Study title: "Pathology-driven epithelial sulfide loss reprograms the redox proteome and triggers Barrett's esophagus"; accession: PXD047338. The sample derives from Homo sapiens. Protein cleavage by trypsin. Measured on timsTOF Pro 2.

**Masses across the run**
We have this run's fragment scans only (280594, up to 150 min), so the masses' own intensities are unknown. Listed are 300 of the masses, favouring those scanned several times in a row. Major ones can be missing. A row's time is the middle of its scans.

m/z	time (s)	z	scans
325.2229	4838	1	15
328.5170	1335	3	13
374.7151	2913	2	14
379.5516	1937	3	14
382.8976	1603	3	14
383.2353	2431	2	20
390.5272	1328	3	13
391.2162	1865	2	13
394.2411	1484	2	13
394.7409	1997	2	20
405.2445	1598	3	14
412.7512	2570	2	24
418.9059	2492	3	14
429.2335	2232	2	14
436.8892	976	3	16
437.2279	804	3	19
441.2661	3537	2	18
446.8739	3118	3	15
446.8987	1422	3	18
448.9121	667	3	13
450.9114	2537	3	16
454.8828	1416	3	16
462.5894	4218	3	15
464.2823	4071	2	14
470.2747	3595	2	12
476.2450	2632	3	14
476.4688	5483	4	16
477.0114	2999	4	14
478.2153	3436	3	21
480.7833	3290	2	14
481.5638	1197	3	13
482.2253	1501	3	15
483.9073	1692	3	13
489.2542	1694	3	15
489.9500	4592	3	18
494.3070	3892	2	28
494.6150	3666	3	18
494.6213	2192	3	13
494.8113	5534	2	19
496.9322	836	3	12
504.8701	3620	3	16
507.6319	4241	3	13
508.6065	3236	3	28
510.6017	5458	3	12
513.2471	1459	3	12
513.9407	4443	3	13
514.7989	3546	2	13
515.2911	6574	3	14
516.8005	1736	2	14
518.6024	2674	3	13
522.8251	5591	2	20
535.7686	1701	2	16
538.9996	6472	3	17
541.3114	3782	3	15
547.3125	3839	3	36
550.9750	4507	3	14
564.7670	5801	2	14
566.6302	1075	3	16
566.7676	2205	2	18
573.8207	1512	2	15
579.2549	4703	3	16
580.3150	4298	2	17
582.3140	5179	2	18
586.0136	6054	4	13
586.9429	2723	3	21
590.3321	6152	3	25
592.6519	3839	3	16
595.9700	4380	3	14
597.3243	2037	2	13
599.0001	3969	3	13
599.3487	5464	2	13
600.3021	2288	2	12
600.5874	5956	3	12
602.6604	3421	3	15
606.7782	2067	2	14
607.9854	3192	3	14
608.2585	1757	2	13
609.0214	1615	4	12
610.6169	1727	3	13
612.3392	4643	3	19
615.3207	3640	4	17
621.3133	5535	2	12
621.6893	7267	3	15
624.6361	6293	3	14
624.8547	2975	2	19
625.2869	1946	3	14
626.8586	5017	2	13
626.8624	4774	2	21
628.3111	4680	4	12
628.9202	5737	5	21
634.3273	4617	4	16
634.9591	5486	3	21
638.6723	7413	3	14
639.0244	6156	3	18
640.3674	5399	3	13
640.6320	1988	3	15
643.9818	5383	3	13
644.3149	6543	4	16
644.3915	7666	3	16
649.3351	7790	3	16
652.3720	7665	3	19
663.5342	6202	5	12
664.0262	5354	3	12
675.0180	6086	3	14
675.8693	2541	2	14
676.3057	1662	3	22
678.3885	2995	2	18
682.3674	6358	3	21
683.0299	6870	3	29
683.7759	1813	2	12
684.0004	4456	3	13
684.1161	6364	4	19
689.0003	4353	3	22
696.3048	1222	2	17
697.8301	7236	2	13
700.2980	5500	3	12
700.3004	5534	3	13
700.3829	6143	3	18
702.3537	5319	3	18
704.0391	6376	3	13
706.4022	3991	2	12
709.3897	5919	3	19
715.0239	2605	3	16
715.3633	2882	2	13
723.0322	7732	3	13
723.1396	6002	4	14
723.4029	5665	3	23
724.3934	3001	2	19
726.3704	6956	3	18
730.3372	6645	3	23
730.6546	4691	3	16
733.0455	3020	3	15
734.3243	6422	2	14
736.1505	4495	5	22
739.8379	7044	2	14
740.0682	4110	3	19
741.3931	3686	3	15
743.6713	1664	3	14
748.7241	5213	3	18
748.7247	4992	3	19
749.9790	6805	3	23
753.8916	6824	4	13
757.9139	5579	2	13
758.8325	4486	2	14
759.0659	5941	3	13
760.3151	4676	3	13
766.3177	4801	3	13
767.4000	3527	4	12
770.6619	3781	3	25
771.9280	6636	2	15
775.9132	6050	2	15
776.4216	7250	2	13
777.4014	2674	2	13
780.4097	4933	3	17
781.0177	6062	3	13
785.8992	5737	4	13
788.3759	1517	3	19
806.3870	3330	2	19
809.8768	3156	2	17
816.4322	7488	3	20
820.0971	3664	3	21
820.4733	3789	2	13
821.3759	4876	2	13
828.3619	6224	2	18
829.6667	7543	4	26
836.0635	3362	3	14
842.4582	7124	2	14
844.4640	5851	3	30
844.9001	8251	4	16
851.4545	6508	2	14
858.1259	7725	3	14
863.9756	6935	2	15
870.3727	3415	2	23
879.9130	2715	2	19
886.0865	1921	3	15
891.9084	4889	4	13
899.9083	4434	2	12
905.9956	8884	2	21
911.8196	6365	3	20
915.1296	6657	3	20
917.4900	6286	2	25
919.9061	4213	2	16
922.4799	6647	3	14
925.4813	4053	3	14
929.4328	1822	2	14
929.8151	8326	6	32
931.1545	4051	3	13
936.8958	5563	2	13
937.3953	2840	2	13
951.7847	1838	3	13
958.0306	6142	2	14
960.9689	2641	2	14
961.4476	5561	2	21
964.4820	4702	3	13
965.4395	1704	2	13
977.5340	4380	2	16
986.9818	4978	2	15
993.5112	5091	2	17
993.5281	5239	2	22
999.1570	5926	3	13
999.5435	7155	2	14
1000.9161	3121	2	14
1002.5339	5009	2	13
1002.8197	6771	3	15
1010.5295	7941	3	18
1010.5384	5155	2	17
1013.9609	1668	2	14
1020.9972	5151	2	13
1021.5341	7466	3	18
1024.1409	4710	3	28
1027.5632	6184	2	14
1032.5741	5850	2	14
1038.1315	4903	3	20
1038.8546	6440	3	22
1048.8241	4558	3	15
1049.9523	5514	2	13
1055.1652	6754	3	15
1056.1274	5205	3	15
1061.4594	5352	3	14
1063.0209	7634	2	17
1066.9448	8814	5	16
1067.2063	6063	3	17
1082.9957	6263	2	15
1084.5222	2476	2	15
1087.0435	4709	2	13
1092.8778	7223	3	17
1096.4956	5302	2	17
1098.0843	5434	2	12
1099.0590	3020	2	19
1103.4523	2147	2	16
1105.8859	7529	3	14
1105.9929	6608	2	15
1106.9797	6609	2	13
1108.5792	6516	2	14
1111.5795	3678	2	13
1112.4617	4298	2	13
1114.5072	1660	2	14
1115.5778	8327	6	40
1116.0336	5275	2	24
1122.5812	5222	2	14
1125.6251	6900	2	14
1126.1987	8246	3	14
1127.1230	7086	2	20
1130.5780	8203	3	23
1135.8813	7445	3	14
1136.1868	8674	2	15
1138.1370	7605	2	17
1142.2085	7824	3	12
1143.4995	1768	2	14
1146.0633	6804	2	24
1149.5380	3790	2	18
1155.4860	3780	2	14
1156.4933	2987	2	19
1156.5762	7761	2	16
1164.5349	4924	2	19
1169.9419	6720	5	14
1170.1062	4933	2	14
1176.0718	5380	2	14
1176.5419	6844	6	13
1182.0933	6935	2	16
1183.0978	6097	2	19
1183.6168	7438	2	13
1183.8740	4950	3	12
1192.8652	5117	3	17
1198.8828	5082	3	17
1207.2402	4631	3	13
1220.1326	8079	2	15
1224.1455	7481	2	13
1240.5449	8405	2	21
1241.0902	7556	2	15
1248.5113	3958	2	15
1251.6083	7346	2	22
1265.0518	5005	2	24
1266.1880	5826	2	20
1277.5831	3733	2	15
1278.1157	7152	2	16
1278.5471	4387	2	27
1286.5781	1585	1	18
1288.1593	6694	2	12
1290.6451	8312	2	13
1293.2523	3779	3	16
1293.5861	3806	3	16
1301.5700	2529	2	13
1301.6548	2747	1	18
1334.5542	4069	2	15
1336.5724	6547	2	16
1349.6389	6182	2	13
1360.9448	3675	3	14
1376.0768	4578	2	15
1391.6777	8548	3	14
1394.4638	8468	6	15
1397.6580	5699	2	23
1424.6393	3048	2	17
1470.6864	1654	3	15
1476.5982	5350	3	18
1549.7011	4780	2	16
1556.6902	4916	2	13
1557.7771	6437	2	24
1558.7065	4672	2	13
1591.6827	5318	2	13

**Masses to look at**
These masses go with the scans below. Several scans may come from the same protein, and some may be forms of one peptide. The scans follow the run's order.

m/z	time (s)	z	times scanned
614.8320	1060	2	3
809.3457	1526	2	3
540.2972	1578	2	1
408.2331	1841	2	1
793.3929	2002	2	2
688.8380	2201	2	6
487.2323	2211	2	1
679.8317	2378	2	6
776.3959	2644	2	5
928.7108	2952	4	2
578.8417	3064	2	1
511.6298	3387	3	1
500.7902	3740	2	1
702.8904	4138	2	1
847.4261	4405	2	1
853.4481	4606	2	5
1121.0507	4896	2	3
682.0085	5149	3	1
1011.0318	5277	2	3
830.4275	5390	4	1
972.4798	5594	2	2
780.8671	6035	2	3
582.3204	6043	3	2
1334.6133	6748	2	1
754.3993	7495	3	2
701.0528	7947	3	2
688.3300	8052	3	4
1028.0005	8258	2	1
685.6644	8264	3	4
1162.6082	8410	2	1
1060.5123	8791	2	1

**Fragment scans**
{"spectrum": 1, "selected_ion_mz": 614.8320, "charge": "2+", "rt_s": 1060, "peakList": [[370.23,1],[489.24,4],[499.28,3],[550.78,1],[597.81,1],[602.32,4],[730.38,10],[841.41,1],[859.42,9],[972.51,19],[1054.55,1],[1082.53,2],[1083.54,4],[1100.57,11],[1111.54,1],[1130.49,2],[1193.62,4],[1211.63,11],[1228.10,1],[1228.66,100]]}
Explained peaks: y_4+ (489.24), b_4+ (499.28), y_9++ (550.78), y_5+ (602.32), y_6+ (730.38), y_7-H2O+ (841.41), y_7+ (859.42), y_8+ (972.51), b_9+ (1054.55), y_9-NH3+ (1083.54), y_9+ (1100.57), parent+ (1228.66)
Hits: {"KQLEQLQGER": "99%"}
From: Keratin, type II cytoskeletal 78 (KRT78, Q8N1N4) (or a close relative), a common contaminant

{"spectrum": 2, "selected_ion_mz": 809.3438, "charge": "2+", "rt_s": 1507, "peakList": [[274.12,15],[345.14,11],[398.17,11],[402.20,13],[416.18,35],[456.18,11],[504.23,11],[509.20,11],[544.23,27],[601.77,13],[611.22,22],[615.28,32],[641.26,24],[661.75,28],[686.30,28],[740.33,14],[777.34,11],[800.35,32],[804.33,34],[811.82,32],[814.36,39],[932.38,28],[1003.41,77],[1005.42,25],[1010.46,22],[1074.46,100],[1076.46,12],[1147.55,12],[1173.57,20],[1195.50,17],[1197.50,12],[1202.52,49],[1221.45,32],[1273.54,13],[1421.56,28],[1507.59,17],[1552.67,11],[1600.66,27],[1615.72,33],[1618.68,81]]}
Explained peaks: b_4+ (345.14), b_5-H2O+ (398.17), b_5+ (416.18), b_6+ (544.23), y_10++ (601.77), b_7+ (615.28), y_5+ (641.26), b_8+ (686.30), parent-H2O++ (800.35), y_6+ (804.33), b_9+ (814.36), y_7+ (932.38), y_8+ (1003.41), y_9-CH4SO+ (1010.46), y_9+ (1074.46), b_12+ (1195.50), y_10+ (1202.52), y_11+ (1273.54)
Hits: {"GTDAAQAAQYM(ox)AM(ox)EK": "99%"}
From: Sickle tail protein homolog (KIAA1217, Q5T5P2)

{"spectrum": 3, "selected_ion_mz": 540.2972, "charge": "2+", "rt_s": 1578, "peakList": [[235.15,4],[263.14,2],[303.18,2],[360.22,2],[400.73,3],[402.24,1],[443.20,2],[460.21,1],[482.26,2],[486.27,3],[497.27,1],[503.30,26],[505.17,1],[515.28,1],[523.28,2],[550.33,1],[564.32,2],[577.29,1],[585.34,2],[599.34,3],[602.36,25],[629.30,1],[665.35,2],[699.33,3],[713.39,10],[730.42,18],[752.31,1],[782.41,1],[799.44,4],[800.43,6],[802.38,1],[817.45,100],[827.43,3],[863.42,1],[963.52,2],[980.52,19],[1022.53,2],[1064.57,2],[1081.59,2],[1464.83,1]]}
Explained peaks: a_2+ (235.15), b_2+ (263.14), y_2+ (303.18), y_3+ (402.24), y_4+ (503.30), b_5+ (577.29), y_5-NH3+ (585.34), y_5+ (602.36), y_6-NH3+ (713.39), y_6+ (730.42), y_7-H2O+ (799.44), y_7-NH3+ (800.43), y_7+ (817.45), y_8+ (980.52)
Hits: {"VYSQVTVQR": "99%"}
From: Epidermal growth factor receptor kinase substrate 8-like protein 1 (EPS8L1, Q8TE68)

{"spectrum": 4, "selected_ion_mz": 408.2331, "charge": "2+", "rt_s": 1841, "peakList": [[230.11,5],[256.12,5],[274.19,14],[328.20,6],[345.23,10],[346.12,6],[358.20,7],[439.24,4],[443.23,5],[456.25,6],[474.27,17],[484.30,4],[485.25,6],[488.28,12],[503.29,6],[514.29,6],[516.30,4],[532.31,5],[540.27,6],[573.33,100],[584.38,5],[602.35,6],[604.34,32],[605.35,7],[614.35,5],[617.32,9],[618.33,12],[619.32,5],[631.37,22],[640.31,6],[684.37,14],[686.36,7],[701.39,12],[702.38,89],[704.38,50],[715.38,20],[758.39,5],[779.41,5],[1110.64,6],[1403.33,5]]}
Explained peaks: y_2+ (274.19), y_3-NH3+ (328.20), y_3+ (345.23), y_4-H2O+ (456.25), y_4+ (474.27), y_5+ (573.33), y_6-H2O+ (684.37), y_6+ (702.38)
Hits: {"IEVEAVR": "99%"}
From: Sickle tail protein homolog (KIAA1217, Q5T5P2)

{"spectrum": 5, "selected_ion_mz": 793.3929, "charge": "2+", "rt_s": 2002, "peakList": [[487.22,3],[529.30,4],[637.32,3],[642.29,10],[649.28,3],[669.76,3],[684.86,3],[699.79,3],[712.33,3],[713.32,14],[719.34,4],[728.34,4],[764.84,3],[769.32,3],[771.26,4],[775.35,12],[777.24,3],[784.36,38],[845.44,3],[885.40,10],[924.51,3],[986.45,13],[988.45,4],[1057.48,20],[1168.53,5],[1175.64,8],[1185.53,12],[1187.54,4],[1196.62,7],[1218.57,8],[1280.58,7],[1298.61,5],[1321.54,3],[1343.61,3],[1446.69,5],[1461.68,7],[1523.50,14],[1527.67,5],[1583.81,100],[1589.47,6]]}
Explained peaks: b_5+ (529.30), y_7+ (642.29), y_8+ (713.32), y_16-NH3++ (728.34), y_9+ (784.36), y_10+ (885.40), y_11+ (986.45), y_12+ (1057.48), y_13-NH3+ (1168.53), y_13+ (1185.53), y_14+ (1298.61)
Hits: {"ISSIQATTAAGSGHPTS": "99%"}
From: Transketolase (TKT, P29401)

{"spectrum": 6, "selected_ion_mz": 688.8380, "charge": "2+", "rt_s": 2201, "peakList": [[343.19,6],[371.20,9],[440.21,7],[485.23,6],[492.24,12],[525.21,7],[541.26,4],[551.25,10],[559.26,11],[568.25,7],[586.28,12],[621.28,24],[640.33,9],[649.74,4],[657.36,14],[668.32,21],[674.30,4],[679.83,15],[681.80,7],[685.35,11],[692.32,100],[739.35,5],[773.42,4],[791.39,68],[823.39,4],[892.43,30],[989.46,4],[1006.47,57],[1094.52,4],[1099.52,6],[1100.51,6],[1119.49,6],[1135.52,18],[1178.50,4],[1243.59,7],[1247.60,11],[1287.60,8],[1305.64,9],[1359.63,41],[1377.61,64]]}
Explained peaks: a_3+ (343.19), b_3+ (371.20), b_4+ (485.23), y_10-H2O++ (559.26), y_10++ (568.25), b_5+ (586.28), parent-H2O++ (679.83), y_7+ (791.39), y_8+ (892.43), y_9-NH3+ (989.46), y_9+ (1006.47), y_10+ (1135.52)
Hits: {"QLENTISEMSPK": "90%"}
From: Sickle tail protein homolog (KIAA1217, Q5T5P2)

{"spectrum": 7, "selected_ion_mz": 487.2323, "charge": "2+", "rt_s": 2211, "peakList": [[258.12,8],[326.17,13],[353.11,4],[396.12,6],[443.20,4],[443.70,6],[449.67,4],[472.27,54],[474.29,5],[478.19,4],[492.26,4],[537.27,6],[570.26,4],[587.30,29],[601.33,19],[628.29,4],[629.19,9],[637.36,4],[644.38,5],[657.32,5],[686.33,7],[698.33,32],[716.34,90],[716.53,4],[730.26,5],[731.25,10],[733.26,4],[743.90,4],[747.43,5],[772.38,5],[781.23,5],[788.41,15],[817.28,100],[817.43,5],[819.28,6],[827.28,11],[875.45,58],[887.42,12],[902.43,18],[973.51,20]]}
Explained peaks: b_2+ (258.12), int(PVE) (326.17), y_7-NH3++ (443.20), y_4+ (472.27), y_5+ (587.30), b_6+ (698.33), y_6+ (716.34), y_7+ (902.43)
Hits: {"AWEDPVEK": "99%"}
From: Epidermal growth factor receptor kinase substrate 8-like protein 1 (EPS8L1, Q8TE68)

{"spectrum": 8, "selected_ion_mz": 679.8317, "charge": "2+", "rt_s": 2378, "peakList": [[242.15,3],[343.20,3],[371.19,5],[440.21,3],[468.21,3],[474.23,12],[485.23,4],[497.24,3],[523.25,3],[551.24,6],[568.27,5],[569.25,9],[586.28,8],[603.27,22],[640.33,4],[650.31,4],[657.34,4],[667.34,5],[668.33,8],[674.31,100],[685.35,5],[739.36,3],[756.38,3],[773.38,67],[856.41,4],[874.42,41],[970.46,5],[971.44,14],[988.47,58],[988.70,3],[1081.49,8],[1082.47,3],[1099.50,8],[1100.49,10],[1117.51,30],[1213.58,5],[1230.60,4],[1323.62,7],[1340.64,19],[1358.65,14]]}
Explained peaks: b_2+ (242.15), a_3+ (343.20), b_3+ (371.19), b_4-NH3+ (468.21), b_4+ (485.23), b_5-H2O+ (568.27), b_5-NH3+ (569.25), b_5+ (586.28), y_7+ (773.38), y_8-H2O+ (856.41), y_8+ (874.42), y_9-H2O+ (970.46), y_9-NH3+ (971.44), y_9+ (988.47), y_10-H2O+ (1099.50), y_10-NH3+ (1100.49), y_10+ (1117.51), y_11-NH3+ (1213.58), y_11+ (1230.60), parent+ (1358.65)
Hits: {"QLENTISE(-h2o)MSPK": "15%", "QLENTISEMS(-h2o)PK": "10%", "QLENTIS(-h2o)EMSPK": "10%", "something unlisted": "65%"}
From: Sickle tail protein homolog (KIAA1217, Q5T5P2), if the peptide is right

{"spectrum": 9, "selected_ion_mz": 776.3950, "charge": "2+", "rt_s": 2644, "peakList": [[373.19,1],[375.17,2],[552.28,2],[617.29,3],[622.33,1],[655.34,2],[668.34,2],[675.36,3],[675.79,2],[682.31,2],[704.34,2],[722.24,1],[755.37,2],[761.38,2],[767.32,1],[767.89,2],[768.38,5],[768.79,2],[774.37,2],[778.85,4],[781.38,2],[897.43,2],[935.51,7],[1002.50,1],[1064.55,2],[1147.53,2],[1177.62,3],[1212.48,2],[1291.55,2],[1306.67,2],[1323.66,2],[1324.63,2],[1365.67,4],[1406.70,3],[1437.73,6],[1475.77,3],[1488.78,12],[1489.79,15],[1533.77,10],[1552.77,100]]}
Explained peaks: b_3+ (375.17), b_5+ (617.29), parent-NH3++ (767.89), y_8+ (935.51), y_9+ (1064.55), y_10+ (1177.62), y_11-H2O+ (1306.67), y_12+ (1437.73)
Hits: {"NLM(ox)IETTEDTIKK": "90%"}
From: RNA-binding protein 47 (RBM47, A0AV96)

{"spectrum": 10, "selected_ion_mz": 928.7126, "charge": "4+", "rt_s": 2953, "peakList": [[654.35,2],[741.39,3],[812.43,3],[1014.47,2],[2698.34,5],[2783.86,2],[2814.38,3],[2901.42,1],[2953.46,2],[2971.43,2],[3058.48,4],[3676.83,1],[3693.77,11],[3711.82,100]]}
Explained peaks: y_6+ (654.35), y_7+ (741.39), y_8+ (812.43), y_10+ (1014.47), b_26+ (2698.34), b_29-H2O+ (2953.46), b_29+ (2971.43), b_30+ (3058.48), parent+ (3711.82)
Hits: {"GRPQAKPIPEAEEAQRPEPVGTSSNADSASPDLGPR": "60%", "something unlisted": "40%"}
From: Epidermal growth factor receptor kinase substrate 8-like protein 1 (EPS8L1, Q8TE68), if the peptide is right

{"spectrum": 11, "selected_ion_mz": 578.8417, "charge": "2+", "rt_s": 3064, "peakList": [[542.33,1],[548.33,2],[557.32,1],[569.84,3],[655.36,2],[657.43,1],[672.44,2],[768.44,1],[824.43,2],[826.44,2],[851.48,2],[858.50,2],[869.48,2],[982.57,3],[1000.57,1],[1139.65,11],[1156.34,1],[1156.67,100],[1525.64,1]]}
Explained peaks: parent-H2O++ (569.84), b_7+ (655.36), y_6+ (672.44), b_8+ (768.44), b_9-H2O+ (851.48), y_8+ (858.50), b_9+ (869.48), b_10+ (982.57), y_10+ (1000.57)
Hits: {"RAAGEGLLTLR": "90%"}
From: Epidermal growth factor receptor kinase substrate 8-like protein 1 (EPS8L1, Q8TE68)

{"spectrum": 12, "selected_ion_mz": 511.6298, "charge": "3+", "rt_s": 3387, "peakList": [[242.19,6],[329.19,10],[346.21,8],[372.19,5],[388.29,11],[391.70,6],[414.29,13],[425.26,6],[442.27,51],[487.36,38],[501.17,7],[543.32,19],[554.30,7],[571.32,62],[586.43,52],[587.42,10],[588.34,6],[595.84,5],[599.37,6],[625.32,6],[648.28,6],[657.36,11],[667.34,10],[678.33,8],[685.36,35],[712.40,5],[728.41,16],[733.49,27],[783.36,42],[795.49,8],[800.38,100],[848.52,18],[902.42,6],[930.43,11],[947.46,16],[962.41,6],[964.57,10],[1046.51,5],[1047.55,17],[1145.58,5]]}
Explained peaks: int(LK) (242.19), b_3+ (329.19), int(FVV) (346.21), y_3+ (388.29), b_7-H2O++ (391.70), b_4-NH3+ (425.26), b_4+ (442.27), y_4+ (487.36), a_5+ (543.32), b_5-NH3+ (554.30), b_5+ (571.32), y_5+ (586.43), a_6+ (657.36), b_6-H2O+ (667.34), b_6+ (685.36), y_6+ (733.49), b_7-NH3+ (783.36), b_7+ (800.38), y_7+ (848.52), b_8-NH3+ (930.43), b_8+ (947.46), b_9+ (1046.51), b_10+ (1145.58)
Hits: {"RATLENDFVVLKK": "99%"}
From: Keratin, type II cytoskeletal 78 (KRT78, Q8N1N4) (or a close relative), a common contaminant

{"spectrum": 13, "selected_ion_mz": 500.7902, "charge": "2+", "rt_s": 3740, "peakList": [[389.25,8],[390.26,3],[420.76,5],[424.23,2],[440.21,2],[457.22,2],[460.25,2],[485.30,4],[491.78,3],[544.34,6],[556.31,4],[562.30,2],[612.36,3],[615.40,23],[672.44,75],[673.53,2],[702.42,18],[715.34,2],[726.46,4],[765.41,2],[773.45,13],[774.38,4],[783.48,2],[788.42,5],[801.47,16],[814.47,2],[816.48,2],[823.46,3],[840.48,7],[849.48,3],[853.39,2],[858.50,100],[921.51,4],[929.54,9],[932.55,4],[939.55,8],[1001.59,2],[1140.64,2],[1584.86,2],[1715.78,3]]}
Explained peaks: y_3+ (389.25), parent-H2O++ (491.78), y_6+ (672.44), y_7-H2O+ (783.48), y_7+ (801.47), y_8-H2O+ (840.48), y_8+ (858.50), y_9+ (929.54)
Hits: {"AAGEGLLTLR": "99%"}
From: Epidermal growth factor receptor kinase substrate 8-like protein 1 (EPS8L1, Q8TE68)

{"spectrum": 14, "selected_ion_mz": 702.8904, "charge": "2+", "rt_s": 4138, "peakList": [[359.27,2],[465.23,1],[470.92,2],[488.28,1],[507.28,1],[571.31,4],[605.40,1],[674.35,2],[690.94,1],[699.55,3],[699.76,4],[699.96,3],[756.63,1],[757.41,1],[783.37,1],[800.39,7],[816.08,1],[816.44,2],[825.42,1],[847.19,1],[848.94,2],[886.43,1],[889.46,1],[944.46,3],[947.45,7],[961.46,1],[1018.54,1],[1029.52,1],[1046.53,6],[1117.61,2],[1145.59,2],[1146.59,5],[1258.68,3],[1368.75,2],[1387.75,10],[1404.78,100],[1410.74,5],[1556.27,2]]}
Relative to scan 12, this peptide measures about 128.10 Da lighter. Recurring here: scan 12's b_5+, b_7+, b_8+, b_9+ and b_10+. Shifted by that mass: that scan's y_6+ to 605.40 (y_5+ here).
Explained peaks: y_3+ (359.27), b_8-H2O++ (465.23), b_5+ (571.31), y_5+ (605.40), b_7-NH3+ (783.37), b_7+ (800.39), b_8+ (947.45), b_9-NH3+ (1029.52), b_9+ (1046.53), b_10+ (1145.59), b_11+ (1258.68), parent+ (1404.78)
Hits: {"RATLENDFVVLK": "99%"}
From: Keratin, type II cytoskeletal 78 (KRT78, Q8N1N4) (or a close relative), a common contaminant

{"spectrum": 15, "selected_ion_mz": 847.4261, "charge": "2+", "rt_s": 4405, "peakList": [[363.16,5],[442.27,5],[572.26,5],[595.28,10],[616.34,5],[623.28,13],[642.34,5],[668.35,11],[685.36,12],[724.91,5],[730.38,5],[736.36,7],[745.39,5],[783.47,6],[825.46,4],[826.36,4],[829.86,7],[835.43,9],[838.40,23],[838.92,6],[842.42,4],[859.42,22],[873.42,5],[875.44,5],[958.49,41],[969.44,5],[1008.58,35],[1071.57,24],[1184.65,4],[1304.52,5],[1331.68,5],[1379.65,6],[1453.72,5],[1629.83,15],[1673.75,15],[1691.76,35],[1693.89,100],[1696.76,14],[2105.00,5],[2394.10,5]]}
Explained peaks: b_3+ (363.16), a_5+ (595.28), y_5+ (616.34), b_5+ (623.28), y_12++ (730.38), b_6+ (736.36), y_6+ (745.39), b_7+ (835.43), parent-NH3++ (838.92), y_7+ (859.42), y_8+ (958.49), y_9+ (1071.57), y_10+ (1184.65), y_11+ (1331.68)
Hits: {"FSQM(ox)LIVNEELQAR": "99%"}
From: Epidermal growth factor receptor kinase substrate 8-like protein 1 (EPS8L1, Q8TE68)

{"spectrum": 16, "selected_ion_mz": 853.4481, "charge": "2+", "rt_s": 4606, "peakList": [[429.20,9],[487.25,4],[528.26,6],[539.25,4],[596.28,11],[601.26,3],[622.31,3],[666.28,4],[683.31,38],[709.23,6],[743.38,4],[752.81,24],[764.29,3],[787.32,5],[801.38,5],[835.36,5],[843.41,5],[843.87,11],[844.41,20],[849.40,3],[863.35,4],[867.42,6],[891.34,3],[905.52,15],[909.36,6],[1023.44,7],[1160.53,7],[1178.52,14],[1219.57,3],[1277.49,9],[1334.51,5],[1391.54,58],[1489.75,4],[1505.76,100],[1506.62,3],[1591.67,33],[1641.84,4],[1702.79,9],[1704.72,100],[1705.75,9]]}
Explained peaks: b_7+ (801.38), y_9+ (905.52), y_14+ (1505.76)
Hits: {"SIPNLEM(ox)PPATGPLPR": "60%", "something unlisted": "40%"}
From: Sickle tail protein homolog (KIAA1217, Q5T5P2), if the peptide is right

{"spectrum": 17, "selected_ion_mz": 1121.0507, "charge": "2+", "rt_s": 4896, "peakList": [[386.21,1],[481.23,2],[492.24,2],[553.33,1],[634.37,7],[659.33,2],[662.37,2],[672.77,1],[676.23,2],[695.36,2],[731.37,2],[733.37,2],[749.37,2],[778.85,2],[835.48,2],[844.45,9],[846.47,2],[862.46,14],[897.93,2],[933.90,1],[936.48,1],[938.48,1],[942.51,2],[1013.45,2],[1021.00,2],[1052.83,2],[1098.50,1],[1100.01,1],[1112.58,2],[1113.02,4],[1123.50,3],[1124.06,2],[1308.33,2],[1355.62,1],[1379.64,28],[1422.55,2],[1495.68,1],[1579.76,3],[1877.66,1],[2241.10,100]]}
Explained peaks: y_4+ (481.23), y_6+ (695.36), b_7-H2O+ (731.37), b_7+ (749.37), b_8-H2O+ (844.45), b_8+ (862.46), y_18++ (1021.00), y_12+ (1379.64), y_14+ (1579.76), parent+ (2241.10)
Hits: {"ISGLQYSIPDTENQTLNYGK": "90%"}
From: Sickle tail protein homolog (KIAA1217, Q5T5P2)

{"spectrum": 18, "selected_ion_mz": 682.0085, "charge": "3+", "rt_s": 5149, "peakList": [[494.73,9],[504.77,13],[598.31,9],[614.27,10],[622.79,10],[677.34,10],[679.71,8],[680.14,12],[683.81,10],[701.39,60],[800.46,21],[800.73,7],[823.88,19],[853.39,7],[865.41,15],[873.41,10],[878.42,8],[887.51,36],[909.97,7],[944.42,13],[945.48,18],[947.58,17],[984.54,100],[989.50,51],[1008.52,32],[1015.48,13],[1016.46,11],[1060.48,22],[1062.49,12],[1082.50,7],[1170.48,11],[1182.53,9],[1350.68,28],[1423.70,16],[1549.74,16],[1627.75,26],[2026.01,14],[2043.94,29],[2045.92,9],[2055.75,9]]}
Explained peaks: y_6+ (701.39), y_7+ (800.46), y_16-NH3++ (865.41), y_9+ (984.54), b_10+ (1060.48), y_15-H2O+ (1627.75)
Hits: {"ILATPPQEDAPSVDIANIR and an aluminium ion in place of three protons (+23.958 Da), position not fixed by the fragments": "40%", "something unlisted": "60%"}
From: Transketolase (TKT, P29401), if the peptide is right

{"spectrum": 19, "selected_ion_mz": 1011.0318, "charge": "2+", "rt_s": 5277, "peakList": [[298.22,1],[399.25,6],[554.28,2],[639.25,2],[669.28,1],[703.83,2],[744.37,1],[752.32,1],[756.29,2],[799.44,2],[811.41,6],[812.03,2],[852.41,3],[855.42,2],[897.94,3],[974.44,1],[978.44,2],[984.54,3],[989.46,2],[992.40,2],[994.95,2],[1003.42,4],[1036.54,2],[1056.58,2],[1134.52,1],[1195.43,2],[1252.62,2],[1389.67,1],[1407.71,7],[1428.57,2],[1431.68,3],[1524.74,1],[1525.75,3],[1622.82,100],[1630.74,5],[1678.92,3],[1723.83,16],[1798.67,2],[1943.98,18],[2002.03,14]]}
Explained peaks: nothing assigned
Hits: unknown

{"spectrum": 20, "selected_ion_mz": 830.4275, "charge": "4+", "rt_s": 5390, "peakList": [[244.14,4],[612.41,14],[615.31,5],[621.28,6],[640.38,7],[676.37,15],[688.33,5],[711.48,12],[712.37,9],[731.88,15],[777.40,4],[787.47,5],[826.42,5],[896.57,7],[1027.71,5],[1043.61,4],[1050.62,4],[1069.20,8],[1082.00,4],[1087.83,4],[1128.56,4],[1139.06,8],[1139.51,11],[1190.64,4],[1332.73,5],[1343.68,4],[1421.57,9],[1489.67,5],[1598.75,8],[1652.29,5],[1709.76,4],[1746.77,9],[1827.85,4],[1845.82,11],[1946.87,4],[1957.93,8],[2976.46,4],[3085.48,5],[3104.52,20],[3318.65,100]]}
Explained peaks: y_5+ (612.41), y_6+ (711.48), y_8+ (896.57), y_9+ (1043.61), y_28+++ (1069.20), b_13+ (1489.67), b_15+ (1746.77), b_16-H2O+ (1827.85), b_16+ (1845.82), y_27+ (3104.52), parent+ (3318.65)
Hits: {"LTESSVHDFKTEDQEVITTDFGQVVLRPK": "90%"}
From: Sickle tail protein homolog (KIAA1217, Q5T5P2)

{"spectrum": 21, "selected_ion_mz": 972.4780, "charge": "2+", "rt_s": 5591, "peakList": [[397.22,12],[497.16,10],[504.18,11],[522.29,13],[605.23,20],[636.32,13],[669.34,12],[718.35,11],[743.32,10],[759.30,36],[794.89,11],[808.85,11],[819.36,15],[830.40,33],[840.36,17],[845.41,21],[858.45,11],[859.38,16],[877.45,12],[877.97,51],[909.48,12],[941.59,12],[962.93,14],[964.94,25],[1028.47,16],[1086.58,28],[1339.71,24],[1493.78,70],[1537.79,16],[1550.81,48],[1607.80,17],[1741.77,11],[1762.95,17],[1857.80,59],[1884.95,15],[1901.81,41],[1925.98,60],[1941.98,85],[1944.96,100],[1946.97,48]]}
Explained peaks: b_6+ (605.23), b_8+ (759.30), b_9-H2O+ (840.36), y_8+ (845.41), y_19++ (877.97), y_10-CH4SO+ (909.48), b_11+ (1028.47), y_11+ (1086.58), y_14+ (1339.71), y_16+ (1493.78), y_17+ (1550.81), y_18+ (1607.80)
Hits: {"(ac)-M(ox)FGGPGPGVLGAQGM(ox)AGPLR": "90%"}
From: Protein FAM83C (FAM83C, Q9BQN1)

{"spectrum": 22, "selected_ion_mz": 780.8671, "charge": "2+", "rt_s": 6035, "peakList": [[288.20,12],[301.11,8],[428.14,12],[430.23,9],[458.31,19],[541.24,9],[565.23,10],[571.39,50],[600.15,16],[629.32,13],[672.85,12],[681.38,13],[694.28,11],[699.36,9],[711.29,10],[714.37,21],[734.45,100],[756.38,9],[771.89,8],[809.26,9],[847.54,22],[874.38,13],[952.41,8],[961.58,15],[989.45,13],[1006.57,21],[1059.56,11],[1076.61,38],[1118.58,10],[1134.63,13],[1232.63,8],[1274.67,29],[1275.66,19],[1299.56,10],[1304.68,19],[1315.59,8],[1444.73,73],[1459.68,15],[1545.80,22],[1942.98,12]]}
Explained peaks: y_2+ (288.20), y_4+ (458.31), y_5+ (571.39), b_5+ (600.15), y_6+ (734.45), b_7-H2O+ (809.26), y_7+ (847.54), y_8+ (961.58), y_9+ (1076.61), y_11-H3PO4+ (1274.67), y_12+ (1459.68)
Hits: {"TSS(ph)EDNLYLAVLR": "65%", "TS(ph)SEDNLYLAVLR": "30%"}
From: Isoform 4 of Plectin (PLEC, Q15149-4)

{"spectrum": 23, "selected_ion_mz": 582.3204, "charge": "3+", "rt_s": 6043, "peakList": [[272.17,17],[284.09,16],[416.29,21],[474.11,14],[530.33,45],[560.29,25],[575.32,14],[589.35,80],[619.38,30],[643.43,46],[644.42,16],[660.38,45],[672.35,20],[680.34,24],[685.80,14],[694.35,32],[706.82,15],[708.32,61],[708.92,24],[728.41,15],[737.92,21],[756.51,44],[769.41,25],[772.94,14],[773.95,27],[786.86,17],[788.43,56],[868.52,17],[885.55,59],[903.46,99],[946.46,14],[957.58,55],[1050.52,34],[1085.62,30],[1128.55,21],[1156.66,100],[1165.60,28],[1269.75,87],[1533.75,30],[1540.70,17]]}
Explained peaks: y_3+ (416.29), y_4+ (530.33), y_5+ (643.43), y_12++ (708.92), y_13-H2O++ (728.41), y_6+ (756.51), y_14++ (772.94), y_7-NH3+ (868.52), y_7+ (885.55), y_9+ (1085.62), y_10+ (1156.66), y_11+ (1269.75)
Hits: {"AEAGFLAEAELLNLRK": "99%"}
From: Transketolase (TKT, P29401)

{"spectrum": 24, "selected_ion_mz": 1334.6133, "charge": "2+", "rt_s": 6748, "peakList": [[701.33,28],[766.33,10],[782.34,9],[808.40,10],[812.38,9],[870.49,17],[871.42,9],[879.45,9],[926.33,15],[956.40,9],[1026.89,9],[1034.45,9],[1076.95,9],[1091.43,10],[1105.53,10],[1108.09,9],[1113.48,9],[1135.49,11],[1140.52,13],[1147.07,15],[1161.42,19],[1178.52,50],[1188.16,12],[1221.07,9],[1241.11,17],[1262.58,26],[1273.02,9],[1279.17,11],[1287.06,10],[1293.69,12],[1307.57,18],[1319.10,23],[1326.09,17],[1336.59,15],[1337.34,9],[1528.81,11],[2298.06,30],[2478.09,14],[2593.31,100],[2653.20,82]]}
Explained peaks: b_6+ (701.33), y_6+ (766.33), b_9+ (1034.45), y_10+ (1178.52), b_11+ (1262.58), y_11+ (1307.57), parent-NH3++ (1326.09)
Hits: {"LEETLDFGEVEVEPSEVEDFEAR": "90%"}
From: E3 ubiquitin-protein ligase AMFR (AMFR, Q9UKV5)

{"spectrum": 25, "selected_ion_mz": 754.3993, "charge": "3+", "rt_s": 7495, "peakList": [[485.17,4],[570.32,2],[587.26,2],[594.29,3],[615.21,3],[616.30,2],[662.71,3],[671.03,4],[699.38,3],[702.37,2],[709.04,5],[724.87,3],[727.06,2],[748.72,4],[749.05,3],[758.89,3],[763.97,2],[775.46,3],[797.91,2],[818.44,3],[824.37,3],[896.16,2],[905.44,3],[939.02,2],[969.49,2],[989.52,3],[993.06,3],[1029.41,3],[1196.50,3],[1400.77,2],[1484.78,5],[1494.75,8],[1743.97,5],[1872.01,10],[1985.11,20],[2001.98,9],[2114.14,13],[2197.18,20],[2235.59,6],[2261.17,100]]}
Explained peaks: y_4+ (570.32), parent-NH3+++ (748.72), y_16++ (993.06), y_15+ (1872.01), y_16+ (1985.11), b_16+ (2001.98), y_17+ (2114.14), parent+ (2261.17)
Hits: {"M(ox)ELEGKLEALREYLYFLK": "90%"}
From: Keratin, type II cytoskeletal 78 (KRT78, Q8N1N4) (or a close relative), a common contaminant

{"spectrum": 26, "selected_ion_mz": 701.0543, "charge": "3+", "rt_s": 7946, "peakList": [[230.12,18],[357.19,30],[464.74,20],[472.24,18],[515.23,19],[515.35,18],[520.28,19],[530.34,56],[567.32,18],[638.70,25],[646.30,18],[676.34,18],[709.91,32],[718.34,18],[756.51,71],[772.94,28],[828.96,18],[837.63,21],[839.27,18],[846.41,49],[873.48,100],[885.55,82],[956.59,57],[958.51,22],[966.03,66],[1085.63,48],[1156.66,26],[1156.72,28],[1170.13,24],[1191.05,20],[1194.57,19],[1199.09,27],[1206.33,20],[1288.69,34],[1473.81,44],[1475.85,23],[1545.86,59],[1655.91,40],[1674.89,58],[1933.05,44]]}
Relative to scan 23, the neutral mass is about 356.20 Da heavier. Shared peaks include that scan's y_4+, y_6+, y_7+, y_9+, y_10+ and y_14++.
Explained peaks: b_3+ (357.19), y_4+ (530.34), y_6+ (756.51), y_14++ (772.94), y_7+ (885.55), y_8+ (956.59), y_17++ (966.03), y_9+ (1085.63), y_10+ (1156.66), y_15-H2O+ (1655.91)
Hits: {"AVWAEAGFLAEAELLNLRK": "99%"}
From: Transketolase (TKT, P29401)

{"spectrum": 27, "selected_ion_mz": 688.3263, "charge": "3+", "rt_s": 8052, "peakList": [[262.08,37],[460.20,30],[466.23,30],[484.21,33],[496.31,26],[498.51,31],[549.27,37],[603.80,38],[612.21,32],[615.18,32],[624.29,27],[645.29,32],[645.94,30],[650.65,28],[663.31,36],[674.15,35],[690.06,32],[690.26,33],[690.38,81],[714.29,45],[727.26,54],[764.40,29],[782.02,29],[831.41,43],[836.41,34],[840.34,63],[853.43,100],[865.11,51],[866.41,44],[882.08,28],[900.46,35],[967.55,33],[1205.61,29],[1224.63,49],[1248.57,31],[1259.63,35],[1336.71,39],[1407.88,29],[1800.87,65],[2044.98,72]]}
Explained peaks: nothing assigned
Hits: none found

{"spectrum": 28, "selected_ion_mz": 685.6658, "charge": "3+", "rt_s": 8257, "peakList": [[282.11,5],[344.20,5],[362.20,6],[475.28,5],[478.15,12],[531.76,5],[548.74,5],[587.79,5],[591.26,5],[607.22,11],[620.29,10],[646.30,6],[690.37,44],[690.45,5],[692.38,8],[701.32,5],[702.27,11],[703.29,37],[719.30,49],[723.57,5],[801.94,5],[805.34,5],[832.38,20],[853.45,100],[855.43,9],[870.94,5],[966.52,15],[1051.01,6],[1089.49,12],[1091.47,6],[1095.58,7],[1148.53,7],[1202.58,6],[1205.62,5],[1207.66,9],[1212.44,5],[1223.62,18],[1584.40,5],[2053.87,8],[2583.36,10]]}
Explained peaks: y_3+ (362.20), y_4+ (475.28), b_4+ (478.15), y_6+ (690.37), b_6-NH3+ (702.27), b_6+ (719.30), b_7+ (832.38), y_7+ (853.45), y_8+ (966.52), b_9+ (1089.49), y_9+ (1095.58), b_10+ (1202.58), y_10-H2O+ (1205.62), y_10+ (1223.62)
Hits: {"NM(diox)AEQIIQEIYSQIQSK": "85%", "something unlisted": "15%"}
From: Transketolase (TKT, P29401)

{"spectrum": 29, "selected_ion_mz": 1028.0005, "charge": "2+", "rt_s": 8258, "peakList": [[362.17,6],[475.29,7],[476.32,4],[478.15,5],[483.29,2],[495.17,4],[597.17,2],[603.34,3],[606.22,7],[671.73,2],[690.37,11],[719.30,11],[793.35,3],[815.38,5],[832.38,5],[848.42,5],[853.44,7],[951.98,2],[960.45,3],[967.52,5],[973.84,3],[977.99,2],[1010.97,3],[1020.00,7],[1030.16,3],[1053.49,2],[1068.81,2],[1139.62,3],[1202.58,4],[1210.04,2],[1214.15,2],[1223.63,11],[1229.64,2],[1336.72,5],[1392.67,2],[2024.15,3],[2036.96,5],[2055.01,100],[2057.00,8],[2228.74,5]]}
The same neutral mass as scan 28, in a different charge state and at about the same time. The peaks in common include that scan's b_4+, b_6+, b_7+, b_10+, y_4+, y_6+, y_7+ and y_10+.
Explained peaks: y_4+ (475.29), b_4+ (478.15), int(QIIQ) (483.29), y_5+ (603.34), b_5+ (606.22), y_6+ (690.37), b_6+ (719.30), b_7+ (832.38), y_7+ (853.44), b_8+ (960.45), b_10+ (1202.58), y_10+ (1223.63), y_11+ (1336.72), parent+ (2055.01)
Hits: {"NM(diox)AEQIIQEIYSQIQSK": "85%", "something unlisted": "15%"}
From: Transketolase (TKT, P29401)

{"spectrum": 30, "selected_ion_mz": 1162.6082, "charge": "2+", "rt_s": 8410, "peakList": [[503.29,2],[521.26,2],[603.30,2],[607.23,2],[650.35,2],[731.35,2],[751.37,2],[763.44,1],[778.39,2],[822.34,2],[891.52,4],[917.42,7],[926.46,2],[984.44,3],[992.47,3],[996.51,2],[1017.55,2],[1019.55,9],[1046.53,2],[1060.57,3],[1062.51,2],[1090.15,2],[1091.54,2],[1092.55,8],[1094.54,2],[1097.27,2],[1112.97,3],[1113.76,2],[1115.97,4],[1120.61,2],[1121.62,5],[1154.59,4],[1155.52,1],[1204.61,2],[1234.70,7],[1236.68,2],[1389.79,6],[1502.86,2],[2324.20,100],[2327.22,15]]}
Explained peaks: y_4+ (503.29), y_5+ (650.35), y_6+ (763.44), b_11+ (992.47), y_9+ (1019.55), y_21++ (1060.57), b_12+ (1091.54), y_10+ (1120.61), b_13+ (1204.61), y_13+ (1389.79), y_14+ (1502.86)
Hits: {"GFSSGTVDALGVLTGAQLFS(fo)LQK": "20%", "GFSSGTVDALGVLTGAQLFSLQK(fo)": "15%", "something unlisted": "65%"}
From: Epidermal growth factor receptor kinase substrate 8-like protein 1 (EPS8L1, Q8TE68), if the peptide is right

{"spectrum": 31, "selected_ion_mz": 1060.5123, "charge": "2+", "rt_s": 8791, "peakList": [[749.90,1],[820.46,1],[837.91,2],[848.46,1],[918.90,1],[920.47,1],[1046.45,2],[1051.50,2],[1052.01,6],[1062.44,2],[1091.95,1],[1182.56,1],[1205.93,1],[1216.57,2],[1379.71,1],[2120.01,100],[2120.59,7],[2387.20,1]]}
Explained peaks: b_8+ (920.47), parent-H2O++ (1051.50), parent-NH3++ (1052.01), b_10+ (1182.56)
Hits: {"EVDILNHVFDDVESFVSR": "60%", "something unlisted": "40%"}
From: Epidermal growth factor receptor kinase substrate 8-like protein 1 (EPS8L1, Q8TE68), if the peptide is right

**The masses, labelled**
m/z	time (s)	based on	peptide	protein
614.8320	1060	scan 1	KQLEQLQGER	KRT78 (or a close relative), a contaminant
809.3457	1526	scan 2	GTDAAQAAQYM(ox)AM(ox)EK	KIAA1217
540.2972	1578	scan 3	VYSQVTVQR	EPS8L1
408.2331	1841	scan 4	IEVEAVR	KIAA1217
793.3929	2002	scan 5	ISSIQATTAAGSGHPTS	TKT
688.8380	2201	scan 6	QLENTISEMSPK	KIAA1217
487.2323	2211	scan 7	AWEDPVEK	EPS8L1
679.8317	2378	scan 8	QLENTISE(-h2o)MSPK (only a guess)	KIAA1217, if the peptide is right
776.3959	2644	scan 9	NLM(ox)IETTEDTIKK	RBM47
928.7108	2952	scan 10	GRPQAKPIPEAEEAQRPEPVGTSSNADSASPDLGPR (uncertain)	EPS8L1, if the peptide is right
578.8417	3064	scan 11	RAAGEGLLTLR	EPS8L1
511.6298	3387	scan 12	RATLENDFVVLKK	KRT78 (or a close relative), a contaminant
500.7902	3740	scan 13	AAGEGLLTLR	EPS8L1
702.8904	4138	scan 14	RATLENDFVVLK	KRT78 (or a close relative), a contaminant
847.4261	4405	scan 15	FSQM(ox)LIVNEELQAR	EPS8L1
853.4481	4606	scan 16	SIPNLEM(ox)PPATGPLPR (uncertain)	KIAA1217, if the peptide is right
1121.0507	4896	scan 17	ISGLQYSIPDTENQTLNYGK	KIAA1217
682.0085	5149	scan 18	ILATPPQEDAPSVDIANIR with an aluminium ion in place of three protons (+23.958 Da); the site is not settled (only a guess)	TKT, if the peptide is right
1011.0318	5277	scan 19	not assigned	-
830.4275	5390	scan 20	LTESSVHDFKTEDQEVITTDFGQVVLRPK	KIAA1217
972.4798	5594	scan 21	(ac)-M(ox)FGGPGPGVLGAQGM(ox)AGPLR	FAM83C
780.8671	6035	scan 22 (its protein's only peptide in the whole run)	TSS(ph)EDNLYLAVLR (site uncertain)	PLEC (rests on one peptide)
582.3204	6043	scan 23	AEAGFLAEAELLNLRK	TKT
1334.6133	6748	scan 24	LEETLDFGEVEVEPSEVEDFEAR	AMFR
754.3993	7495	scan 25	M(ox)ELEGKLEALREYLYFLK	KRT78 (or a close relative), a contaminant
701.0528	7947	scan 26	AVWAEAGFLAEAELLNLRK	TKT
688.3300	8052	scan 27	not assigned	-
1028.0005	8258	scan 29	NM(diox)AEQIIQEIYSQIQSK	TKT
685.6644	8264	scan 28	NM(diox)AEQIIQEIYSQIQSK	TKT
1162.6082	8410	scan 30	GFSSGTVDALGVLTGAQLFS(fo)LQK (only a guess)	EPS8L1, if the peptide is right
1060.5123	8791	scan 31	EVDILNHVFDDVESFVSR (uncertain)	EPS8L1, if the peptide is right

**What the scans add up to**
- Scans 1, 12, 14 and 25: 4 peptides of Keratin, type II cytoskeletal 78 (KRT78, Q8N1N4), a common contaminant. These scans cover residues 171-180, 208-220 and 230-247 of its 520 residues.
- Scans 2, 4, 6, 17 and 20: 5 peptides of Sickle tail protein homolog (KIAA1217, Q5T5P2). These scans cover residues 785-791, 828-842, 1286-1305, 1325-1353 and 1675-1686 of its 1943 residues. Scans 8 and 16 may belong here too.
- Scans 3, 7, 11, 13 and 15: 5 peptides of Epidermal growth factor receptor kinase substrate 8-like protein 1 (EPS8L1, Q8TE68). These scans cover residues 297-307, 435-442, 595-608 and 683-691 of its 723 residues. Scans 10, 30 and 31 may belong here too.
- Scans 5, 23, 26, 28 and 29: 4 peptides of Transketolase (TKT, P29401). These scans cover residues 24-40, 84-102 and 265-281 of its 623 residues. Scan 18 may belong here too.